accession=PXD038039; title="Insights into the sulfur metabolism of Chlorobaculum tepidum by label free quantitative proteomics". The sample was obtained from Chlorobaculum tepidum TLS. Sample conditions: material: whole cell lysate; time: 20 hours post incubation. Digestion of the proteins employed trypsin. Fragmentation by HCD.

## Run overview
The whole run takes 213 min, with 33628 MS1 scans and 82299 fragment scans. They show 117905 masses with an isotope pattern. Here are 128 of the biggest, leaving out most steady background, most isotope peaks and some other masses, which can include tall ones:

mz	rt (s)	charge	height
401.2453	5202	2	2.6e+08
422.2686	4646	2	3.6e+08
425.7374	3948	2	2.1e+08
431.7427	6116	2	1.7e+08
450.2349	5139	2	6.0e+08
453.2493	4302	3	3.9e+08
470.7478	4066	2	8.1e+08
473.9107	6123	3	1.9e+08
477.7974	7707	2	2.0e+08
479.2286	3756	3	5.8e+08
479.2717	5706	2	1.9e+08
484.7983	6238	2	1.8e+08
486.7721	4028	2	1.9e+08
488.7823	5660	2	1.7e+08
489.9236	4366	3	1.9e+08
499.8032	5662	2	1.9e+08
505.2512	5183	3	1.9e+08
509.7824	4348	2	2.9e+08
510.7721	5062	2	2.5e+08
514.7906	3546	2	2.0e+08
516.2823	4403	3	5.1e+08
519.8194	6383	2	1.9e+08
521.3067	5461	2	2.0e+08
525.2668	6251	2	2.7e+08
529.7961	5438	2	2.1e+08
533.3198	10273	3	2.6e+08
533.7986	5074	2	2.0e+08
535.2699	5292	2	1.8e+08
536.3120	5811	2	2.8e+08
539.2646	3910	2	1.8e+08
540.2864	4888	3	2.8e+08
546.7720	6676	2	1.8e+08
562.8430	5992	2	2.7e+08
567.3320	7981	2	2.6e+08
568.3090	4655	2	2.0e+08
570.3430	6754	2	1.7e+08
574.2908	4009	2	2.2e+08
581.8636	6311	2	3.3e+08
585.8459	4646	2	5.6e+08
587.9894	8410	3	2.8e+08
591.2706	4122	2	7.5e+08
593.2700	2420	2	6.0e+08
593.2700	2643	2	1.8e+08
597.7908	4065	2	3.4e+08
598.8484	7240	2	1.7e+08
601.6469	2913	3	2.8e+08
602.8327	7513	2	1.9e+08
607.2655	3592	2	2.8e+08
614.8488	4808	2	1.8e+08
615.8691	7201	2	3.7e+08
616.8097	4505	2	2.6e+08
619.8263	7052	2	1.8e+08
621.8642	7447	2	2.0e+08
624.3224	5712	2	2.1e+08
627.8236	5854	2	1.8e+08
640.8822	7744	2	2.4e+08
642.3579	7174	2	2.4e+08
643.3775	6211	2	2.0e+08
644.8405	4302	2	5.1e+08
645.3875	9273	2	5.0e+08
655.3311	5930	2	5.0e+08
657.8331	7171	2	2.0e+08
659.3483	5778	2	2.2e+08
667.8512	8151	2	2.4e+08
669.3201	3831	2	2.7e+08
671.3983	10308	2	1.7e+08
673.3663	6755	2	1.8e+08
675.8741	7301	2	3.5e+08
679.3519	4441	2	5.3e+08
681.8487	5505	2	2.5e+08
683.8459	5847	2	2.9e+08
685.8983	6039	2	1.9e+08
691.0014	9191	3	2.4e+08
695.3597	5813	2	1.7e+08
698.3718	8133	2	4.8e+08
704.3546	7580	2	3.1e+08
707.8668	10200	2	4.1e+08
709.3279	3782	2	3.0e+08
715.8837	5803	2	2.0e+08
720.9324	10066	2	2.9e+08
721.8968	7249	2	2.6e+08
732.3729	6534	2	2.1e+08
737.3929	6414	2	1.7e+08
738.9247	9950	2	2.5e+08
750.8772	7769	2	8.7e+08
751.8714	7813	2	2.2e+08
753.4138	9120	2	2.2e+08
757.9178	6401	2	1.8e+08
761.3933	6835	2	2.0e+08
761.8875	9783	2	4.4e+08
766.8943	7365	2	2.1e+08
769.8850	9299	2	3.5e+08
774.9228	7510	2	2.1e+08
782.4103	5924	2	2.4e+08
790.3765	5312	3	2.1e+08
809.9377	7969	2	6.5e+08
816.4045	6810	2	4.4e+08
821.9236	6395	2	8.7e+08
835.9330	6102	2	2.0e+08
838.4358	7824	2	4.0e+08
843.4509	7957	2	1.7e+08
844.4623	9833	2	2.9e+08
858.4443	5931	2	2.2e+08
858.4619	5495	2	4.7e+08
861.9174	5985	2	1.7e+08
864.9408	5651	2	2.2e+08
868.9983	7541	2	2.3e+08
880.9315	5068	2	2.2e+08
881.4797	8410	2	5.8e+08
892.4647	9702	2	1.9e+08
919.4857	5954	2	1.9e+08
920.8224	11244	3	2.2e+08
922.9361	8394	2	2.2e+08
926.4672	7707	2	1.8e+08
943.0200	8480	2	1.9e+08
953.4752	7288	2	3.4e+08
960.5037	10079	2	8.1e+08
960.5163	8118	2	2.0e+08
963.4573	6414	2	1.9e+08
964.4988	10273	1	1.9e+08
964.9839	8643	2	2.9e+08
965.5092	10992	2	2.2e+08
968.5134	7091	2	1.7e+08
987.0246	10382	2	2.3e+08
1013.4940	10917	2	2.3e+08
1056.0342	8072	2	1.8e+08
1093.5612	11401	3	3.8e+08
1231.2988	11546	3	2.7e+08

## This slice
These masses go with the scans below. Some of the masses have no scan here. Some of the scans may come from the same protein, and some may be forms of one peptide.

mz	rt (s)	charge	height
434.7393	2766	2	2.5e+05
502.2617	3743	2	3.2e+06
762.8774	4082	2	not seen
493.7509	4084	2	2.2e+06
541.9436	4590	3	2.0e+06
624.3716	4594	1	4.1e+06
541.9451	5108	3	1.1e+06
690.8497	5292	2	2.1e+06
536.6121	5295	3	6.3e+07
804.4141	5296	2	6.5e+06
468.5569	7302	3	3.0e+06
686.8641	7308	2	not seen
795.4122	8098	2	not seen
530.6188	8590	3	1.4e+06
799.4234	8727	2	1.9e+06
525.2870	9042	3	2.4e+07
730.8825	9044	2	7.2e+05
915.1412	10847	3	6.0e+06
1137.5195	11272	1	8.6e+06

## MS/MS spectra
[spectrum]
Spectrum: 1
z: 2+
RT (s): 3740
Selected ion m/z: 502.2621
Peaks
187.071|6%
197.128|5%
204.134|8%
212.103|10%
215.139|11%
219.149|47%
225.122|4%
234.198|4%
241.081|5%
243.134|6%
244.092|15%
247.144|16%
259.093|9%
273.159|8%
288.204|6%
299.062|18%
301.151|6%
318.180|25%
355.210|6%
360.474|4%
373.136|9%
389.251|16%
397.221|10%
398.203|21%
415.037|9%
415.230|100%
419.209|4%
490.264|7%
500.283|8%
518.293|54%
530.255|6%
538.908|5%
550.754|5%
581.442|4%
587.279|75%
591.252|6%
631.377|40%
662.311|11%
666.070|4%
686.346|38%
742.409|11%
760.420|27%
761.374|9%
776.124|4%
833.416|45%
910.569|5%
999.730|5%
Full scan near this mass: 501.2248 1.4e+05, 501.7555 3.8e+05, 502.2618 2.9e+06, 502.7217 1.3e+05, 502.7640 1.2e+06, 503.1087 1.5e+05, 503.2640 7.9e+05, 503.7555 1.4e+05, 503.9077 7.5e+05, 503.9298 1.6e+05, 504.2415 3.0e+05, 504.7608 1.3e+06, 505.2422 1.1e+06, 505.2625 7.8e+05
Proposed peptides:
1. AVFVGDPNGK [99%]
Matched peaks:
204.134 y2 +GK
415.230 y4 +PN
530.255 y5 +D
587.279 y6 +G
833.416 y8 +FV
318.180 b3 +AVF
686.346 b7
301.151 y3-NH3
397.221 y4-H2O
398.203 y4-NH3
212.103 internal-PN
219.149 internal-VF-CO
247.144 internal-VF

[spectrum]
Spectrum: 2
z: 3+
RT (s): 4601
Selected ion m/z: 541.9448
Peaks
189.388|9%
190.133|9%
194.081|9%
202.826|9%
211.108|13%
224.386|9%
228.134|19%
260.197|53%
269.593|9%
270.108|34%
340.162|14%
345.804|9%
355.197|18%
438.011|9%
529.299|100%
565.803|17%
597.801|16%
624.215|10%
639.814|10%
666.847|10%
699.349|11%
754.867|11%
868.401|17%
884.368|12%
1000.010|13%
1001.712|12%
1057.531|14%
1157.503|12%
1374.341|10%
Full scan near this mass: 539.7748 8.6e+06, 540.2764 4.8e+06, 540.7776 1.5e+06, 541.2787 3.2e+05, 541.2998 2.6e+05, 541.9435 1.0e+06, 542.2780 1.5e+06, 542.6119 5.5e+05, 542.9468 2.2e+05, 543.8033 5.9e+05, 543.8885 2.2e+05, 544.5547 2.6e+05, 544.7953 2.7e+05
Proposed peptides:
1. VQTTHGPM[+15.9949]NIPGDLK [90%]
Matched peaks:
260.197 y2 +LK
529.299 y5 +PGD
1057.531 y10
597.801 y11(2+) +H
228.134 b2 +VQ
868.401 b8
565.803 y11-CH4SO(2+)
639.814 y12-NH3(2+)
211.108 b2-NH3
270.108 internal-PGD
340.162 internal-TTH

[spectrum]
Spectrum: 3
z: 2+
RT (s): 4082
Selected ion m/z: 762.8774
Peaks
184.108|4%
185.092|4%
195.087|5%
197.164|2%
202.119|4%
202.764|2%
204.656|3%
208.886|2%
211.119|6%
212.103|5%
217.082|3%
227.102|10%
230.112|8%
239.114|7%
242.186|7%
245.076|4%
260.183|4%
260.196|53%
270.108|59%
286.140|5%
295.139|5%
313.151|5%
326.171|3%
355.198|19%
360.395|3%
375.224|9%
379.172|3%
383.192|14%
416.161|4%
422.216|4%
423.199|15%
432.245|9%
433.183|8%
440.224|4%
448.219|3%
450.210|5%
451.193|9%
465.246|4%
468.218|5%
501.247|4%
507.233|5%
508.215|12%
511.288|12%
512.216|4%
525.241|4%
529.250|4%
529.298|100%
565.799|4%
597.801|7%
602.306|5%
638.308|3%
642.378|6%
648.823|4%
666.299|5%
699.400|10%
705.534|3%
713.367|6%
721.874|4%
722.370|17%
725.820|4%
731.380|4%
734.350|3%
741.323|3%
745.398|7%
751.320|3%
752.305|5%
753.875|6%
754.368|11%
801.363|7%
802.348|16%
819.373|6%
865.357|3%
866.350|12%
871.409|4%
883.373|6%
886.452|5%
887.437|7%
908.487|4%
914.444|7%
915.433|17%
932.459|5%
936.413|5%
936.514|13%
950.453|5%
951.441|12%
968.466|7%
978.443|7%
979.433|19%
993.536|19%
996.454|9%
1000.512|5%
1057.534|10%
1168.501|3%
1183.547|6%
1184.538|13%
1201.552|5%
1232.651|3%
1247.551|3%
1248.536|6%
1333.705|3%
Compared with scan 2, the neutral mass is about 99.07 Da lighter. The peaks in common include that scan's y2, y5, y10 and y11(2+).
Proposed peptides:
1. QTTHGPM[+15.9949]NIPGDLK [95%]
Matched peaks:
260.196 y2 +LK
375.224 y3 +D
432.245 y4 +G
529.298 y5 +P
642.378 y6 +I
1000.512 y9 +PM[+15.9949]N
1057.534 y10 +G
597.801 y11(2+) +H
230.112 b2 +QT
468.218 b4 +TH
525.241 b5 +G
883.373 b8 +PM[+15.9949]N
996.454 b9 +I
242.186 y2-H2O
511.288 y5-H2O
936.514 y9-CH4SO
993.536 y10-CH4SO
565.799 y11-CH4SO(2+)
212.103 b2-H2O
313.151 b3-H2O
450.210 b4-H2O
451.193 b4-NH3
507.233 b5-H2O
508.215 b5-NH3
751.320 b7-H2O
752.305 b7-NH3
819.373 b8-CH4SO
865.357 b8-H2O
866.350 b8-NH3
433.183 b8-H2O(2+)
932.459 b9-CH4SO
978.443 b9-H2O
979.433 b9-NH3
1201.552 b12-CH4SO
1247.551 b12-H2O
1248.536 b12-NH3
202.119 a2
440.224 a4
968.466 a9
753.875 prec-H2O(2+)
754.368 prec-NH3(2+)
195.087 internal-HG
211.119 internal-TH-CO
239.114 internal-TH
270.108 internal-PGD
286.140 internal-GDL
383.192 internal-IPGD
416.161 internal-GPM[+15.9949]N

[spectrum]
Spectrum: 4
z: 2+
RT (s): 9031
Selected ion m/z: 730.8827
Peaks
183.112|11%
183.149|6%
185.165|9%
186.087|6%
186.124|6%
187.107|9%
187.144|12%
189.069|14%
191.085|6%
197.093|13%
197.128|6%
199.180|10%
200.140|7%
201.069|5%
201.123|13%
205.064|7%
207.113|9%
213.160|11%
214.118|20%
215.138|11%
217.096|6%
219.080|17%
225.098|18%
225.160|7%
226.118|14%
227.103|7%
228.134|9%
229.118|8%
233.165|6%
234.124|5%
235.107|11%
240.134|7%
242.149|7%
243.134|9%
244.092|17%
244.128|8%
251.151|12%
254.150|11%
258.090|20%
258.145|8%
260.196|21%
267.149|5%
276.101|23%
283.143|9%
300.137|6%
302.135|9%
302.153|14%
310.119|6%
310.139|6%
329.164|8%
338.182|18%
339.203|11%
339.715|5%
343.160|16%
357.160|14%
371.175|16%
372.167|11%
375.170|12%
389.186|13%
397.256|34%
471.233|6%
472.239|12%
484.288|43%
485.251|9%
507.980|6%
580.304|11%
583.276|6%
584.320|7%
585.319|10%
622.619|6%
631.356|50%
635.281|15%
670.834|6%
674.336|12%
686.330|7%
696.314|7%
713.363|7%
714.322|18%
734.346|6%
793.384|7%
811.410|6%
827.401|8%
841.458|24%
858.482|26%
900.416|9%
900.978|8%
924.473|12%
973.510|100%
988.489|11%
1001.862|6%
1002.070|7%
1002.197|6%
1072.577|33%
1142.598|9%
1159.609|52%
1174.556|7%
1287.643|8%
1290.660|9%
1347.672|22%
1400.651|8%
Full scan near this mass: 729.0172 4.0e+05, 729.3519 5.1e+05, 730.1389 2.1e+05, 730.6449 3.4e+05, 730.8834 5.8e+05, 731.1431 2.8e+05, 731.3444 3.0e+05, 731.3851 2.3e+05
Proposed peptides:
1. IGMSVDQVFSHIK [99%]
Matched peaks:
260.196 y2 +IK
397.256 y3 +H
484.288 y4 +S
631.356 y5 +F
858.482 y7 +QV
973.510 y8 +D
1072.577 y9 +V
1159.609 y10 +S
580.304 y10(2+)
1290.660 y11 +M
1347.672 y12 +G
674.336 y12(2+)
302.153 b3 +IGM
389.186 b4 +S
841.458 y7-NH3
371.175 b4-H2O
258.090 internal-GMS-H2O
276.101 internal-GMS
302.135 internal-SVD
338.182 internal-SHI
343.160 internal-VDQ
372.167 internal-FSH
375.170 internal-GMSV
471.233 internal-VFSH
485.251 internal-FSHI

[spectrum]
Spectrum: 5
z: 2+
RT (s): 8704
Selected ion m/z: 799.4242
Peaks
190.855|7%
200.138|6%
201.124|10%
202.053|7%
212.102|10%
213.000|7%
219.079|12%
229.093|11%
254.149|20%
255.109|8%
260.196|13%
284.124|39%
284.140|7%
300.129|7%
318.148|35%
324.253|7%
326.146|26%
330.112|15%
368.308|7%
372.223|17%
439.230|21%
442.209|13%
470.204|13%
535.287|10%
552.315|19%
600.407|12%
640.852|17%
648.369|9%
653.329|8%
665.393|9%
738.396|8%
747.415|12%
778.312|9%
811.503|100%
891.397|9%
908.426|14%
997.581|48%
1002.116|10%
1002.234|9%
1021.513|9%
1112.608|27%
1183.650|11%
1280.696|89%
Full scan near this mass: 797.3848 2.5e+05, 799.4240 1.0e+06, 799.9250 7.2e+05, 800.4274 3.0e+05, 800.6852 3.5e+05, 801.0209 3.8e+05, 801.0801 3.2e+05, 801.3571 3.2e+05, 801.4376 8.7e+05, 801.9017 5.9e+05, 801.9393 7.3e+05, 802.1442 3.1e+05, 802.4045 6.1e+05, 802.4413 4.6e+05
Proposed peptides:
1. VAM[+15.9949]PADWPNNLLIK [99%]
Matched peaks:
260.196 y2 +IK
600.407 y5 +NLL
811.503 y7 +PN
997.581 y8 +W
1112.608 y9 +D
1183.650 y10 +A
1280.696 y11 +P
640.852 y11(2+)
318.148 b3 +VAM[+15.9949]
254.149 b3-CH4SO
212.102 internal-PN
219.079 internal-AM[+15.9949]
229.093 internal-NN
284.124 internal-PAD
284.140 internal-WP
326.146 internal-PNN
439.230 internal-PNNL
470.204 internal-PADW
552.315 internal-PNNLL
665.393 internal-PNNLLI

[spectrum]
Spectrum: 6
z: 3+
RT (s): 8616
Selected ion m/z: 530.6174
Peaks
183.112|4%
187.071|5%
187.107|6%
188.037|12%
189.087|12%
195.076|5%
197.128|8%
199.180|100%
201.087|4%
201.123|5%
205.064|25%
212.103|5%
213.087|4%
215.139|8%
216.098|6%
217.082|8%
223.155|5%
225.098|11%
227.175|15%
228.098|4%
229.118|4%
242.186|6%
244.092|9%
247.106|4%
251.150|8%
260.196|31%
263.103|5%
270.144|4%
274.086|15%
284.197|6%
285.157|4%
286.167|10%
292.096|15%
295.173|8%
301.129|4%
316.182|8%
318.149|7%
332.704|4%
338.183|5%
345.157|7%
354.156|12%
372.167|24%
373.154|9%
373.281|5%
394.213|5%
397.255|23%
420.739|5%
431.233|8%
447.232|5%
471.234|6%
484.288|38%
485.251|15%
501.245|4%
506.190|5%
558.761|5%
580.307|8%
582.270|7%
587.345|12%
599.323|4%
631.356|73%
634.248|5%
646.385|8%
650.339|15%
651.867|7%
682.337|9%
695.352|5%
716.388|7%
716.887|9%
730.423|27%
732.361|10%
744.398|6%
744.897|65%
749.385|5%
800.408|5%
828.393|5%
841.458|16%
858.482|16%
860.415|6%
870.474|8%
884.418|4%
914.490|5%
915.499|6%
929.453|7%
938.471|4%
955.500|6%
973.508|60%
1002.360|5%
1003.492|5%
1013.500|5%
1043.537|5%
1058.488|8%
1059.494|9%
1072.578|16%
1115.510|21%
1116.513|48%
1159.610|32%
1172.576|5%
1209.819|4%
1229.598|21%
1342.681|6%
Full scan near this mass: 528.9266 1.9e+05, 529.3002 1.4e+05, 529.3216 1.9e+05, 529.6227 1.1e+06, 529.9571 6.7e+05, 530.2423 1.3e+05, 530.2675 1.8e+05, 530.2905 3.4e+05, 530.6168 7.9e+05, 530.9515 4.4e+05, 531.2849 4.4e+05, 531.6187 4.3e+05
Compared with scan 4, this peptide measures about 129.08 Da heavier. Recurring here: that scan's y3, y4, y5, y7, y8, y9, y10 and y10(2+). Moved by the same mass: scan 4's b3 to 431.233 (b4 here).
Proposed peptides:
1. LIGM[+15.9949]SVDQVFSHIK [99%]
Matched peaks:
260.196 y2 +IK
397.255 y3 +H
484.288 y4 +S
631.356 y5 +F
316.182 y5(2+)
730.423 y6 +V
858.482 y7 +Q
973.508 y8 +D
1072.578 y9 +V
1159.610 y10 +S
580.307 y10(2+)
682.337 y12(2+) +GM[+15.9949]
227.175 b2 +LI
284.197 b3 +G
431.233 b4 +M[+15.9949]
732.361 b7 +SVD
860.415 b8 +Q
242.186 y2-H2O
841.458 y7-NH3
420.739 y7-H2O(2+)
955.500 y8-H2O
650.339 y12-CH4SO(2+)
599.323 b6-H2O
199.180 a2
187.107 internal-SV
205.064 internal-GM[+15.9949]
216.098 internal-DQ-CO
223.155 internal-HI-CO
225.098 internal-SH
244.092 internal-DQ
251.150 internal-HI
274.086 internal-GM[+15.9949]S-H2O
292.096 internal-GM[+15.9949]S
318.149 internal-IGM[+15.9949]
338.183 internal-SHI
354.156 internal-FSH-H2O
372.167 internal-FSH
471.234 internal-VFSH
485.251 internal-FSHI

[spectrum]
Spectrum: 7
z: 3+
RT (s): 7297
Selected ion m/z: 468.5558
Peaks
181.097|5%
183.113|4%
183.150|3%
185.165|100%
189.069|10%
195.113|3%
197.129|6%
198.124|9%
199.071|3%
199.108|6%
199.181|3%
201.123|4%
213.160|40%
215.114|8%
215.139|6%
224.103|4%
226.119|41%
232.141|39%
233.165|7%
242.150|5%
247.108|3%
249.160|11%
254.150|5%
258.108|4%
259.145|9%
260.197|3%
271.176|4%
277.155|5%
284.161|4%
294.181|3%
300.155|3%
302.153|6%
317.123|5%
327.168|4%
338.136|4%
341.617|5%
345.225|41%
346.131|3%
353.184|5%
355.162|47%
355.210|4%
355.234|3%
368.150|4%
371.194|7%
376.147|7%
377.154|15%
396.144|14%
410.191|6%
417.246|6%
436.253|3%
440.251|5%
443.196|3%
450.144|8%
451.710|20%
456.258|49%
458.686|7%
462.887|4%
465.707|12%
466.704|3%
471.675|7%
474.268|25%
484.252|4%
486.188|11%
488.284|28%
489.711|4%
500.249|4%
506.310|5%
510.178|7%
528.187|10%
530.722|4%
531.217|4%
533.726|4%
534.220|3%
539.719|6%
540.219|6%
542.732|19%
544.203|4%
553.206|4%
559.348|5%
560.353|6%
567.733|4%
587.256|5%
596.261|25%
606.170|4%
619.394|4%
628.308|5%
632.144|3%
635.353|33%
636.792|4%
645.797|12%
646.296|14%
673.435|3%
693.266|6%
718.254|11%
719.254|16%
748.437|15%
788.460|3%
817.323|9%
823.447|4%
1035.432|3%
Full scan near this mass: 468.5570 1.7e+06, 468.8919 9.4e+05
Proposed peptides:
1. LVLYYPQEIGR with an iron(III) ion in place of three protons (+52.911 Da); the site is not settled [90%]
Matched peaks:
232.141 y2 +GR
345.225 y3 +I
539.719 y8(2+)
596.261 y9(2+) +L
645.797 y10(2+) +V
213.160 b2 +LV
215.114 y2-NH3
587.256 y9-H2O(2+)
636.792 y10-H2O(2+)
185.165 a2
462.887 prec-NH3(3+)
540.219 y8(2+) 13C
646.296 y10(2+) 13C

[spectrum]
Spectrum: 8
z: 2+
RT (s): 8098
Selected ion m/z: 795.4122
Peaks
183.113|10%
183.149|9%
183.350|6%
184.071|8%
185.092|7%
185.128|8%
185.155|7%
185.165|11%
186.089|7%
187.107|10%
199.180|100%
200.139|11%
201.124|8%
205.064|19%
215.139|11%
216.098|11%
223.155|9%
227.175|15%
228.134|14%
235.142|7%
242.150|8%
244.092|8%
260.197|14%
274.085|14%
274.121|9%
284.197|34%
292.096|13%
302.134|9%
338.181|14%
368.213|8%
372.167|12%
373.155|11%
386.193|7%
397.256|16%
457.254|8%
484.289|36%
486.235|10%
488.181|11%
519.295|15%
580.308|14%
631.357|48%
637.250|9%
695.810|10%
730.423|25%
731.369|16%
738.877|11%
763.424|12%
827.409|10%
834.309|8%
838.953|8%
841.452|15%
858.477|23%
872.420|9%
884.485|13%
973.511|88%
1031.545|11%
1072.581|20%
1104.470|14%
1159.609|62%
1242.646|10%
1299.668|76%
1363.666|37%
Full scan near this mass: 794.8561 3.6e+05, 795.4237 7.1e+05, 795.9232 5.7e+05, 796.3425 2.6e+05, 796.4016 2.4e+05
Same neutral mass as scan 6, at another charge, but 9 min earlier. Recurring here: scan 6's y4, y5, y6, y7, y8, y9, y10 and y10(2+).
Proposed peptides:
1. LIGM[+15.9949]SVDQVFSHIK [90%]
Matched peaks:
260.197 y2 +IK
397.256 y3 +H
484.289 y4 +S
631.357 y5 +F
730.423 y6 +V
858.477 y7 +Q
973.511 y8 +D
1072.581 y9 +V
1159.609 y10 +S
580.308 y10(2+)
1363.666 y12 +GM[+15.9949]
738.877 y13(2+) +I
227.175 b2 +LI
284.197 b3 +G
841.452 y7-NH3
1242.646 y11-CH4SO
1299.668 y12-CH4SO
199.180 a2
763.424 prec-CH4SO(2+)
187.107 internal-SV
200.139 internal-QV-CO
205.064 internal-GM[+15.9949]
216.098 internal-DQ-CO
228.134 internal-QV
244.092 internal-DQ
274.085 internal-GM[+15.9949]S-H2O
292.096 internal-GM[+15.9949]S
302.134 internal-SVD
338.181 internal-SHI
372.167 internal-FSH

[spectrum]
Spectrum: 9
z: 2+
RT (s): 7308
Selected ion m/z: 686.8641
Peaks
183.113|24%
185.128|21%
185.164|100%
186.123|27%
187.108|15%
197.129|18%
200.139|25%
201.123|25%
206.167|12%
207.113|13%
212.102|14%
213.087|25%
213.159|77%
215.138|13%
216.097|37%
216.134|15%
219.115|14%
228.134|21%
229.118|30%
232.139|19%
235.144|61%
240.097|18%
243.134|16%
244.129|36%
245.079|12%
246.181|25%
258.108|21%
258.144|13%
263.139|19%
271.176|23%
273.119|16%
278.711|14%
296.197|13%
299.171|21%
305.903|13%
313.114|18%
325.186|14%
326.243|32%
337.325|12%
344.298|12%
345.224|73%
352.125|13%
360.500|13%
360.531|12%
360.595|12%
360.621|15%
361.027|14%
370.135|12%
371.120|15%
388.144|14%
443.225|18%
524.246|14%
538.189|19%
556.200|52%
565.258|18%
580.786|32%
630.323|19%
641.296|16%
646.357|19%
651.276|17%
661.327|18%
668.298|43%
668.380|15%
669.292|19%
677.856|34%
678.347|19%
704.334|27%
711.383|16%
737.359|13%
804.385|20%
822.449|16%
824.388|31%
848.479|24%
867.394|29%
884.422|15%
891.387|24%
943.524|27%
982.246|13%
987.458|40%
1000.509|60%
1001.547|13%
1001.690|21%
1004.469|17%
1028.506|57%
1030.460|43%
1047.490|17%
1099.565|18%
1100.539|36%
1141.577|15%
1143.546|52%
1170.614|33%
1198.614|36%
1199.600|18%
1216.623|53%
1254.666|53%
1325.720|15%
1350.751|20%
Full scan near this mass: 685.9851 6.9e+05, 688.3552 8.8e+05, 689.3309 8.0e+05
Relative to scan 7, the neutral mass is about 30.93 Da lighter. The peaks in common include scan 7's b2, y2 and y3. Shifted by that mass, divided by the ion's charge: scan 7's y8(2+) to 524.246, y9(2+) to 580.786, y10(2+) to 630.323.
Proposed peptides:
1. LVLYYPQEIGR plus a sodium ion in place of a proton (+21.982 Da), site not determined [90%]
Matched peaks:
232.139 y2 +GR
345.224 y3 +I
884.422 y7
1047.490 y8 +Y
524.246 y8(2+)
580.786 y9(2+) +L
630.323 y10(2+) +V
213.159 b2 +LV
326.243 b3 +L
1028.506 b8
1141.577 b9 +I
1198.614 b10 +G
704.334 y6-NH3
867.394 y7-NH3
1030.460 y8-NH3
1143.546 y9-NH3
185.164 a2
1000.509 a8
1170.614 a10
677.856 prec-H2O(2+)
678.347 prec-NH3(2+)

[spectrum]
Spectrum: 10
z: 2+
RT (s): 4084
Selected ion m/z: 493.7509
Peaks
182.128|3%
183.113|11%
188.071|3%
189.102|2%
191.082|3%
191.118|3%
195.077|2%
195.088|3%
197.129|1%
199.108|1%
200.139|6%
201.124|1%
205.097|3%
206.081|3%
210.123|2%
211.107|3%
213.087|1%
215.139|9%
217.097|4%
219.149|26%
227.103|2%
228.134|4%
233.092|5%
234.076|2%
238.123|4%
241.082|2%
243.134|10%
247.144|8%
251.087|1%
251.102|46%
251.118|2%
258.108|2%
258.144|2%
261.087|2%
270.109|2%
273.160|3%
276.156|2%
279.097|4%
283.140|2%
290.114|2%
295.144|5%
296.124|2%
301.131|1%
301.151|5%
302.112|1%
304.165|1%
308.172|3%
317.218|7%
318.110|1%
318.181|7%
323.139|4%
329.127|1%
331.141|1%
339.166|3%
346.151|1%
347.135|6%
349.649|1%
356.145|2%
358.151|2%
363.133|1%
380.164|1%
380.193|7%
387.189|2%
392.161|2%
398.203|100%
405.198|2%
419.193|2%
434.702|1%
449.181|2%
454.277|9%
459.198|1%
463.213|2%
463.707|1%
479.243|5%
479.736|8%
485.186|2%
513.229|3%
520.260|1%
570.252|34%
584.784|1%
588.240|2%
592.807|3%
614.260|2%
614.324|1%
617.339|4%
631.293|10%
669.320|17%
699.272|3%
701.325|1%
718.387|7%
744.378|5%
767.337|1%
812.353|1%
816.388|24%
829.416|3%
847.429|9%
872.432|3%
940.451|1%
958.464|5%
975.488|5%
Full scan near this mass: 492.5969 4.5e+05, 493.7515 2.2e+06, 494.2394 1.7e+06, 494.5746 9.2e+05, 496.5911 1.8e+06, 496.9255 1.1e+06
Against scan 1, the neutral mass is about 17.02 Da lighter. Shared peaks include scan 1's b3. Moved by the same mass: scan 1's y4 to 398.203, y5 to 513.229, y6 to 570.252, y8 to 816.388.
Proposed peptides:
1. AVFVGDPN[-17.0265]GK [70%]
Matched peaks:
301.151 y3 +N[-17.0265]GK
398.203 y4 +P
513.229 y5 +D
570.252 y6 +G
669.320 y7 +V
816.388 y8 +F
318.181 b3 +AVF
283.140 y3-H2O
380.193 y4-H2O
270.109 internal-GDP
304.165 internal-FVG
419.193 internal-FVGD

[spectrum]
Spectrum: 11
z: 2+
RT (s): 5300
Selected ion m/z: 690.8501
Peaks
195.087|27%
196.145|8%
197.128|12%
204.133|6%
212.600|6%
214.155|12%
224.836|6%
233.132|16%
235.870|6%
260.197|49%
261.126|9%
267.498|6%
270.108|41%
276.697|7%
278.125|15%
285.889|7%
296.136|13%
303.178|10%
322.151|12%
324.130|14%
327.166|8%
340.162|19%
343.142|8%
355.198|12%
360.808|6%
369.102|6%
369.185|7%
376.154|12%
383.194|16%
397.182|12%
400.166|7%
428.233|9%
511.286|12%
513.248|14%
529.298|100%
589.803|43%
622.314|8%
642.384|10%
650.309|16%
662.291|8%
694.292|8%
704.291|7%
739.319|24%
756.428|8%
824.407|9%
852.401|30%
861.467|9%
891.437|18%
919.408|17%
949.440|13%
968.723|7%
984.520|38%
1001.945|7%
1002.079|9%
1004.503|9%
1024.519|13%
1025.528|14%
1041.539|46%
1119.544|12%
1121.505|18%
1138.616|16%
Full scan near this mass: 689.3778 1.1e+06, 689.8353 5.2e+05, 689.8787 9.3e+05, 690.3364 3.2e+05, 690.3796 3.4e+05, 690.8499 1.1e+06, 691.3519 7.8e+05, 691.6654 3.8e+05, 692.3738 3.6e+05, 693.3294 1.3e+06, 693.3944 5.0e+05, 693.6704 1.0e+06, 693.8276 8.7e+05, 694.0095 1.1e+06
Relative to scan 3, the neutral mass is about 144.05 Da lighter. The peaks in common include scan 3's y2, y5 and y6. Moved by the same mass: scan 3's b8 to 739.319 (b7 here), b9 to 852.401 (b8 here).
Proposed peptides:
1. TTHGPMNIPGDLK [99%]
Matched peaks:
260.197 y2 +LK
529.298 y5 +PGD
642.384 y6 +I
756.428 y7 +N
984.520 y9 +PM
1041.539 y10 +G
589.803 y11(2+) +H
340.162 b3 +TTH
397.182 b4 +G
739.319 b7 +PMN
852.401 b8 +I
1121.505 b11 +PGD
511.286 y5-H2O
1024.519 y10-NH3
322.151 b3-H2O
369.185 a4
824.407 a8
195.087 internal-HG
270.108 internal-PGD
278.125 internal-THG-H2O
296.136 internal-THG
343.142 internal-PMN
383.194 internal-IPGD
400.166 internal-GPMN
1025.528 y10-NH3 13C

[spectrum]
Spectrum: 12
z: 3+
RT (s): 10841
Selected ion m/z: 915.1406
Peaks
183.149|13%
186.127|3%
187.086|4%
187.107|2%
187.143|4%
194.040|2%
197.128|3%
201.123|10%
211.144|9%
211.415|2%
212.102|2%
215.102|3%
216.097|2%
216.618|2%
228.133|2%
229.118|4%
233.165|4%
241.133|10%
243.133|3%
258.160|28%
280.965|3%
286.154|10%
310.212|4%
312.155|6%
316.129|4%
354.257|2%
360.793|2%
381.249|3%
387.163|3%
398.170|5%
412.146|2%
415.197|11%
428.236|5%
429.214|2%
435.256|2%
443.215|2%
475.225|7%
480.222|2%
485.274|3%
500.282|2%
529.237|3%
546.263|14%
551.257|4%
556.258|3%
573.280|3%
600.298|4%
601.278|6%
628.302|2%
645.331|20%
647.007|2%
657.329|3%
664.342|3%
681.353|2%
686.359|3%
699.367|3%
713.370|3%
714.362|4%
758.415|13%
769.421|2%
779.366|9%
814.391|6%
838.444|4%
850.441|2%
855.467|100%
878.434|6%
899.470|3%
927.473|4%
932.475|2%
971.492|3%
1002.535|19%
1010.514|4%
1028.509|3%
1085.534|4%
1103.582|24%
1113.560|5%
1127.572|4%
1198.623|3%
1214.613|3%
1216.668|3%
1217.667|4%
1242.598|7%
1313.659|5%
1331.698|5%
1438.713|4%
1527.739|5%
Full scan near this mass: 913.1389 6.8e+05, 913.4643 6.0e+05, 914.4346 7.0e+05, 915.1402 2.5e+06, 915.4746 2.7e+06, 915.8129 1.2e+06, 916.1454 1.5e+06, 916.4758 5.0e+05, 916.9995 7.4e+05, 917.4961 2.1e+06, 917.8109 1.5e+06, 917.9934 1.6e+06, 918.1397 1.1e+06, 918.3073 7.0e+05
Proposed peptides:
1. WVEWIKENLDVDITFPIVAANDR [99%]
Matched peaks:
475.225 y4
546.263 y5 +A
645.331 y6 +V
758.415 y7 +I
855.467 y8 +P
428.236 y8(2+)
1002.535 y9 +F
1103.582 y10 +T
1216.668 y11 +I
1331.698 y12 +D
286.154 b2 +WV
415.197 b3 +E
601.278 b4 +W
714.362 b5 +I
971.492 b7 +KE
1085.534 b8 +N
1198.623 b9 +L
1313.659 b10 +D
657.329 b10(2+)
1527.739 b12 +VD
387.163 y3-NH3
529.237 y5-NH3
628.302 y6-NH3
838.444 y8-NH3
258.160 a2
573.280 a4
183.149 internal-PI-CO
187.107 internal-DV-CO
201.123 internal-VE-CO
211.144 internal-PI
215.102 internal-DV
228.133 internal-NL
229.118 internal-VE
310.212 internal-PIV
316.129 internal-EW
381.249 internal-PIVA
429.214 internal-EWI
443.215 internal-LDVD
485.274 internal-IKEN
1217.667 y11 13C

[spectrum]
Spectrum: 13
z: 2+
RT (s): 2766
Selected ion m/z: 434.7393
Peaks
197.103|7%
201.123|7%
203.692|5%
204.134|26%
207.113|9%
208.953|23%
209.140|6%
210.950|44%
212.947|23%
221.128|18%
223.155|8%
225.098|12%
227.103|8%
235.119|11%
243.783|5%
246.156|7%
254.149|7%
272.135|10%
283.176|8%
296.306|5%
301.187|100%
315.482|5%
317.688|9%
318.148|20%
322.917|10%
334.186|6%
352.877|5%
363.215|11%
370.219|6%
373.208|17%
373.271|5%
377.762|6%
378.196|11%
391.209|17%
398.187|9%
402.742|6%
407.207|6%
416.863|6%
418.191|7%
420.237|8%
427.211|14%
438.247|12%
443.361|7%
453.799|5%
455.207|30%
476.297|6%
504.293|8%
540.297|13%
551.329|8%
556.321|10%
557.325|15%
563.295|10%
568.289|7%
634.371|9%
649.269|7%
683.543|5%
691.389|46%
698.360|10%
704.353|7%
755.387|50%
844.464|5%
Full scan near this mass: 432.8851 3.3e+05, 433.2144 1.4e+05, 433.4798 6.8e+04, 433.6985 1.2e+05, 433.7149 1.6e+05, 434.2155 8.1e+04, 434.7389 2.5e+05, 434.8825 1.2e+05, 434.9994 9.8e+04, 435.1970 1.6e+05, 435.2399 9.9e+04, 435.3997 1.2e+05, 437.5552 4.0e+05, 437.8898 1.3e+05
Proposed peptides:
1. LGM[+15.9949]LHPGK [99%]
Matched peaks:
204.134 y2 +GK
301.187 y3 +P
438.247 y4 +H
551.329 y5 +L
698.360 y6 +M[+15.9949]
755.387 y7 +G
378.196 y7(2+)
318.148 b3 +LGM[+15.9949]
568.289 b5 +LH
283.176 y3-H2O
420.237 y4-H2O
634.371 y6-CH4SO
691.389 y7-CH4SO
254.149 b3-CH4SO
504.293 b5-CH4SO
704.353 b7-H2O
540.297 a5
402.742 prec-CH4SO(2+)
398.187 internal-M[+15.9949]LH
455.207 internal-GM[+15.9949]LH

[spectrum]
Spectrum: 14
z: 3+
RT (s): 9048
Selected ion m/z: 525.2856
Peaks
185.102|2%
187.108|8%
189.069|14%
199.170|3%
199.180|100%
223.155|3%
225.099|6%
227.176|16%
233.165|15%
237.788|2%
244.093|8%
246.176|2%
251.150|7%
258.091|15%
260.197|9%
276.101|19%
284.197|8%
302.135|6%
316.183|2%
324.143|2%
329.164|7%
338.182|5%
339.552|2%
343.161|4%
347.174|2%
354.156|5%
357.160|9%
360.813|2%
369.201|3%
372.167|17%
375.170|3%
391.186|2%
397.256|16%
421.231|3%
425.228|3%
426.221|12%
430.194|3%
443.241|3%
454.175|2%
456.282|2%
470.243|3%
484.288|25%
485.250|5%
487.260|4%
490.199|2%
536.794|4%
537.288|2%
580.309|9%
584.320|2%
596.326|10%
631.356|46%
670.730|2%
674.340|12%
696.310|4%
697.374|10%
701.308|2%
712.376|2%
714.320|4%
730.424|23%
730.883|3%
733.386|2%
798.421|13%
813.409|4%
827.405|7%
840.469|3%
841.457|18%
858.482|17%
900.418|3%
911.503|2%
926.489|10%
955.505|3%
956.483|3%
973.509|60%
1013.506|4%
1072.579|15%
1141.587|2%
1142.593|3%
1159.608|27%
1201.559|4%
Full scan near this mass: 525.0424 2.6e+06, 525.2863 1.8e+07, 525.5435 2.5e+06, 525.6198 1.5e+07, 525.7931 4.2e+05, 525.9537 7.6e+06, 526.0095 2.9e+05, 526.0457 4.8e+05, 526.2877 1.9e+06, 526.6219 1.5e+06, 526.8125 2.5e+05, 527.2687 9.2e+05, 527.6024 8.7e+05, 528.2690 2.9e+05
Compared with scan 8, the neutral mass is about 15.97 Da lighter. The peaks in common include that scan's y4, y5, y6, y7, y8, y9, y10 and y10(2+). Shifted by that mass, divided by the ion's charge: scan 8's y13(2+) to 730.883.
Proposed peptides:
1. LIGMSVDQVFSHIK [99%]
Matched peaks:
260.197 y2 +IK
397.256 y3 +H
484.288 y4 +S
631.356 y5 +F
316.183 y5(2+)
730.424 y6 +V
858.482 y7 +Q
973.509 y8 +D
487.260 y8(2+)
1072.579 y9 +V
536.794 y9(2+)
1159.608 y10 +S
580.309 y10(2+)
674.340 y12(2+) +GM
730.883 y13(2+) +I
227.176 b2 +LI
284.197 b3 +G
840.469 y7-H2O
841.457 y7-NH3
421.231 y7-NH3(2+)
955.505 y8-H2O
956.483 y8-NH3
1142.593 y10-NH3
827.405 b8-NH3
199.180 a2
187.108 internal-SV
189.069 internal-GM
223.155 internal-HI-CO
225.099 internal-SH
244.093 internal-DQ
251.150 internal-HI
258.091 internal-GMS-H2O
276.101 internal-GMS
302.135 internal-SVD
338.182 internal-SHI
343.161 internal-VDQ
354.156 internal-FSH-H2O
372.167 internal-FSH
375.170 internal-GMSV
430.194 internal-SVDQ
485.250 internal-FSHI
Probable second peptide in the scan: LFGGGDALKVDLITTAVGHGR, 4+, precursor 525.04. Ions: y3 369.201, y4 426.221, y6 596.326, y7 697.374, y8 798.421, y9 911.503

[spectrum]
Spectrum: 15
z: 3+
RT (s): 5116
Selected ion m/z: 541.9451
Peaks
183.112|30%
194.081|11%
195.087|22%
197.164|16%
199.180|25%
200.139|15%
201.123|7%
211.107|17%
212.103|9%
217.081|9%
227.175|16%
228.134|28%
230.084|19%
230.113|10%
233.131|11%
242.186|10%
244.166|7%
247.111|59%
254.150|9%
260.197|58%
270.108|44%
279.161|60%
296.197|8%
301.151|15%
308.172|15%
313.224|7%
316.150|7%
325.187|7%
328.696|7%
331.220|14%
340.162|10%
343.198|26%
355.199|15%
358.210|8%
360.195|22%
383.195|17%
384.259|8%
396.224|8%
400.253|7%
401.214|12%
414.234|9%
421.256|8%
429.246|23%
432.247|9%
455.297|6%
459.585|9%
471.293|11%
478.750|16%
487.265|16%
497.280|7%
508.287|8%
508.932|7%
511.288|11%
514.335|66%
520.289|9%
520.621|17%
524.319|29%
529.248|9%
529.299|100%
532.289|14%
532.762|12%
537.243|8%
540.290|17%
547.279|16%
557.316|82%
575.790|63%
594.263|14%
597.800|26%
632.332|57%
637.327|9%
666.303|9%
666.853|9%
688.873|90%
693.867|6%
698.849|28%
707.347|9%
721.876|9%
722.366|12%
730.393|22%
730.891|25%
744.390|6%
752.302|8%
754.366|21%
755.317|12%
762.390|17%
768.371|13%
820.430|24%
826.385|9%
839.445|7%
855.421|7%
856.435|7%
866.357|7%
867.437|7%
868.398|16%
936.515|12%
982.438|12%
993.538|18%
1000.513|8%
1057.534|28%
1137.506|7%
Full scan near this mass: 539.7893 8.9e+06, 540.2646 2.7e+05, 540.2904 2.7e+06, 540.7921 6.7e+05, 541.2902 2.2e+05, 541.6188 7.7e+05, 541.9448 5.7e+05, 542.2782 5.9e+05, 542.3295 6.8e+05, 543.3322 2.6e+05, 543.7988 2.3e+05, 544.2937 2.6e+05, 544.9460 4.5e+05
Same precursor as scan 2, but 9 min later. Recurring here: scan 2's b2, b8, y2, y5, y10 and y11(2+).
Proposed peptides:
1. VQTTHGPM[+15.9949]NIPGDLK [99%]
Matched peaks:
260.197 y2 +LK
432.247 y4 +GD
529.299 y5 +P
1000.513 y9
1057.534 y10 +G
597.800 y11(2+) +H
698.849 y13(2+) +TT
228.134 b2 +VQ
868.398 b8
982.438 b9 +N
242.186 y2-H2O
414.234 y4-H2O
511.288 y5-H2O
936.515 y9-CH4SO
993.538 y10-CH4SO
666.853 y13-CH4SO(2+)
754.366 y14-NH3(2+)
211.107 b2-NH3
200.139 a2
270.108 internal-PGD
325.187 internal-NIP
340.162 internal-TTH
383.195 internal-IPGD

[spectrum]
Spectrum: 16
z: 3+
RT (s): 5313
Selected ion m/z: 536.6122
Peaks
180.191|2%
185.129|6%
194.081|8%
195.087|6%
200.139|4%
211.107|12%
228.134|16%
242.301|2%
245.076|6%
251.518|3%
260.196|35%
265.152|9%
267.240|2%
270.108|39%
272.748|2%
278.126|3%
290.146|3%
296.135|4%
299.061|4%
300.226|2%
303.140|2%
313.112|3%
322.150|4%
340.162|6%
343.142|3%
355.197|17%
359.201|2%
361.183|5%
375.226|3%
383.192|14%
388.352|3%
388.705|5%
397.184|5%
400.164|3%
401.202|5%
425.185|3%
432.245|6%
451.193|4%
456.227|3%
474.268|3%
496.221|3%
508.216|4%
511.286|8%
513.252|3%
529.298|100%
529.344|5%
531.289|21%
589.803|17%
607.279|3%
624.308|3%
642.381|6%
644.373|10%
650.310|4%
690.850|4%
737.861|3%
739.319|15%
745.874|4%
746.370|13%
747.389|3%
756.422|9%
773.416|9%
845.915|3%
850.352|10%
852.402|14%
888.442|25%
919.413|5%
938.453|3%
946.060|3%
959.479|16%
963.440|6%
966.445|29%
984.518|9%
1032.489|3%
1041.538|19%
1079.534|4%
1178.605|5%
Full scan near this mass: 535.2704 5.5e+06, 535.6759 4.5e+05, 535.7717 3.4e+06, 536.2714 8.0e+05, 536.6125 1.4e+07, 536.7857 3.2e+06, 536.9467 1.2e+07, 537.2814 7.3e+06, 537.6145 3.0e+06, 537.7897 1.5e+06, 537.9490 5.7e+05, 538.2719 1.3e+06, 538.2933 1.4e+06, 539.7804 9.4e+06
Relative to scan 2, this peptide measures about 16.00 Da lighter. Shared peaks include scan 2's b2, y2 and y5. Shifted by that mass, divided by the ion's charge: scan 2's b8 to 852.402, y10 to 1041.538, y11(2+) to 589.803.
Proposed peptides:
1. VQTTHGPMNIPGDLK [99%]
Matched peaks:
260.196 y2 +LK
375.226 y3 +D
432.245 y4 +G
529.298 y5 +P
265.152 y5(2+)
642.381 y6 +I
756.422 y7 +N
984.518 y9 +PM
1041.538 y10 +G
1178.605 y11 +H
589.803 y11(2+)
690.850 y13(2+) +TT
228.134 b2 +VQ
624.308 b6
361.183 b7(2+) +P
852.402 b8 +M
966.445 b9 +N
1079.534 b10 +I
511.286 y5-H2O
745.874 y14-H2O(2+)
746.370 y14-NH3(2+)
211.107 b2-NH3
607.279 b6-NH3
200.139 a2
938.453 a9
195.087 internal-HG
270.108 internal-PGD
278.126 internal-THG-H2O
296.135 internal-THG
322.150 internal-TTH-H2O
340.162 internal-TTH
343.142 internal-PMN
383.192 internal-IPGD
397.184 internal-TTHG
400.164 internal-GPMN
456.227 internal-PMNI

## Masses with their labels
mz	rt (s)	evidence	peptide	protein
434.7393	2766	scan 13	LGM[+15.9949]LHPGK	CT1747
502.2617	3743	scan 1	AVFVGDPNGK	CT1747
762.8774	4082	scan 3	QTTHGPM[+15.9949]NIPGDLK	CT1747
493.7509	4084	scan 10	AVFVGDPN[-17.0265]GK (uncertain)	CT1747, if the peptide is right
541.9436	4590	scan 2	VQTTHGPM[+15.9949]NIPGDLK	CT1747
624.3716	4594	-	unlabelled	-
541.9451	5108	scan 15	VQTTHGPM[+15.9949]NIPGDLK	CT1747
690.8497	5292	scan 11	TTHGPMNIPGDLK	CT1747
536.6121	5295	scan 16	VQTTHGPMNIPGDLK	CT1747
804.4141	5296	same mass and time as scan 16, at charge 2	VQTTHGPMNIPGDLK	CT1747
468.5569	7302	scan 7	LVLYYPQEIGR + an iron(III) ion in place of three protons (+52.911 Da) (site open)	CT1747
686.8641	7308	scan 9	LVLYYPQEIGR plus a sodium ion in place of a proton (+21.982 Da), site not determined	CT1747
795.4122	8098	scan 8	LIGM[+15.9949]SVDQVFSHIK	CT1747
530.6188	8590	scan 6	LIGM[+15.9949]SVDQVFSHIK	CT1747
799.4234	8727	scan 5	VAM[+15.9949]PADWPNNLLIK	CT1747
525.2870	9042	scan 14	LIGMSVDQVFSHIK	CT1747
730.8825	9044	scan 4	IGMSVDQVFSHIK	CT1747
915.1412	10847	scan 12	WVEWIKENLDVDITFPIVAANDR	CT1747
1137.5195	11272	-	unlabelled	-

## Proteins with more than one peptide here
- Scans 1, 2, 3, 4, 5, 6, 7, 8, 9, 11, 12, 13, 14, 15 and 16: 10 peptides of Peroxiredoxin (CT1747, Q8KBN8). These scans cover residues 13-27, 65-101, 106-113, 120-129, 132-142 and 162-175 of its 211 residues. Scan 10 may belong here too.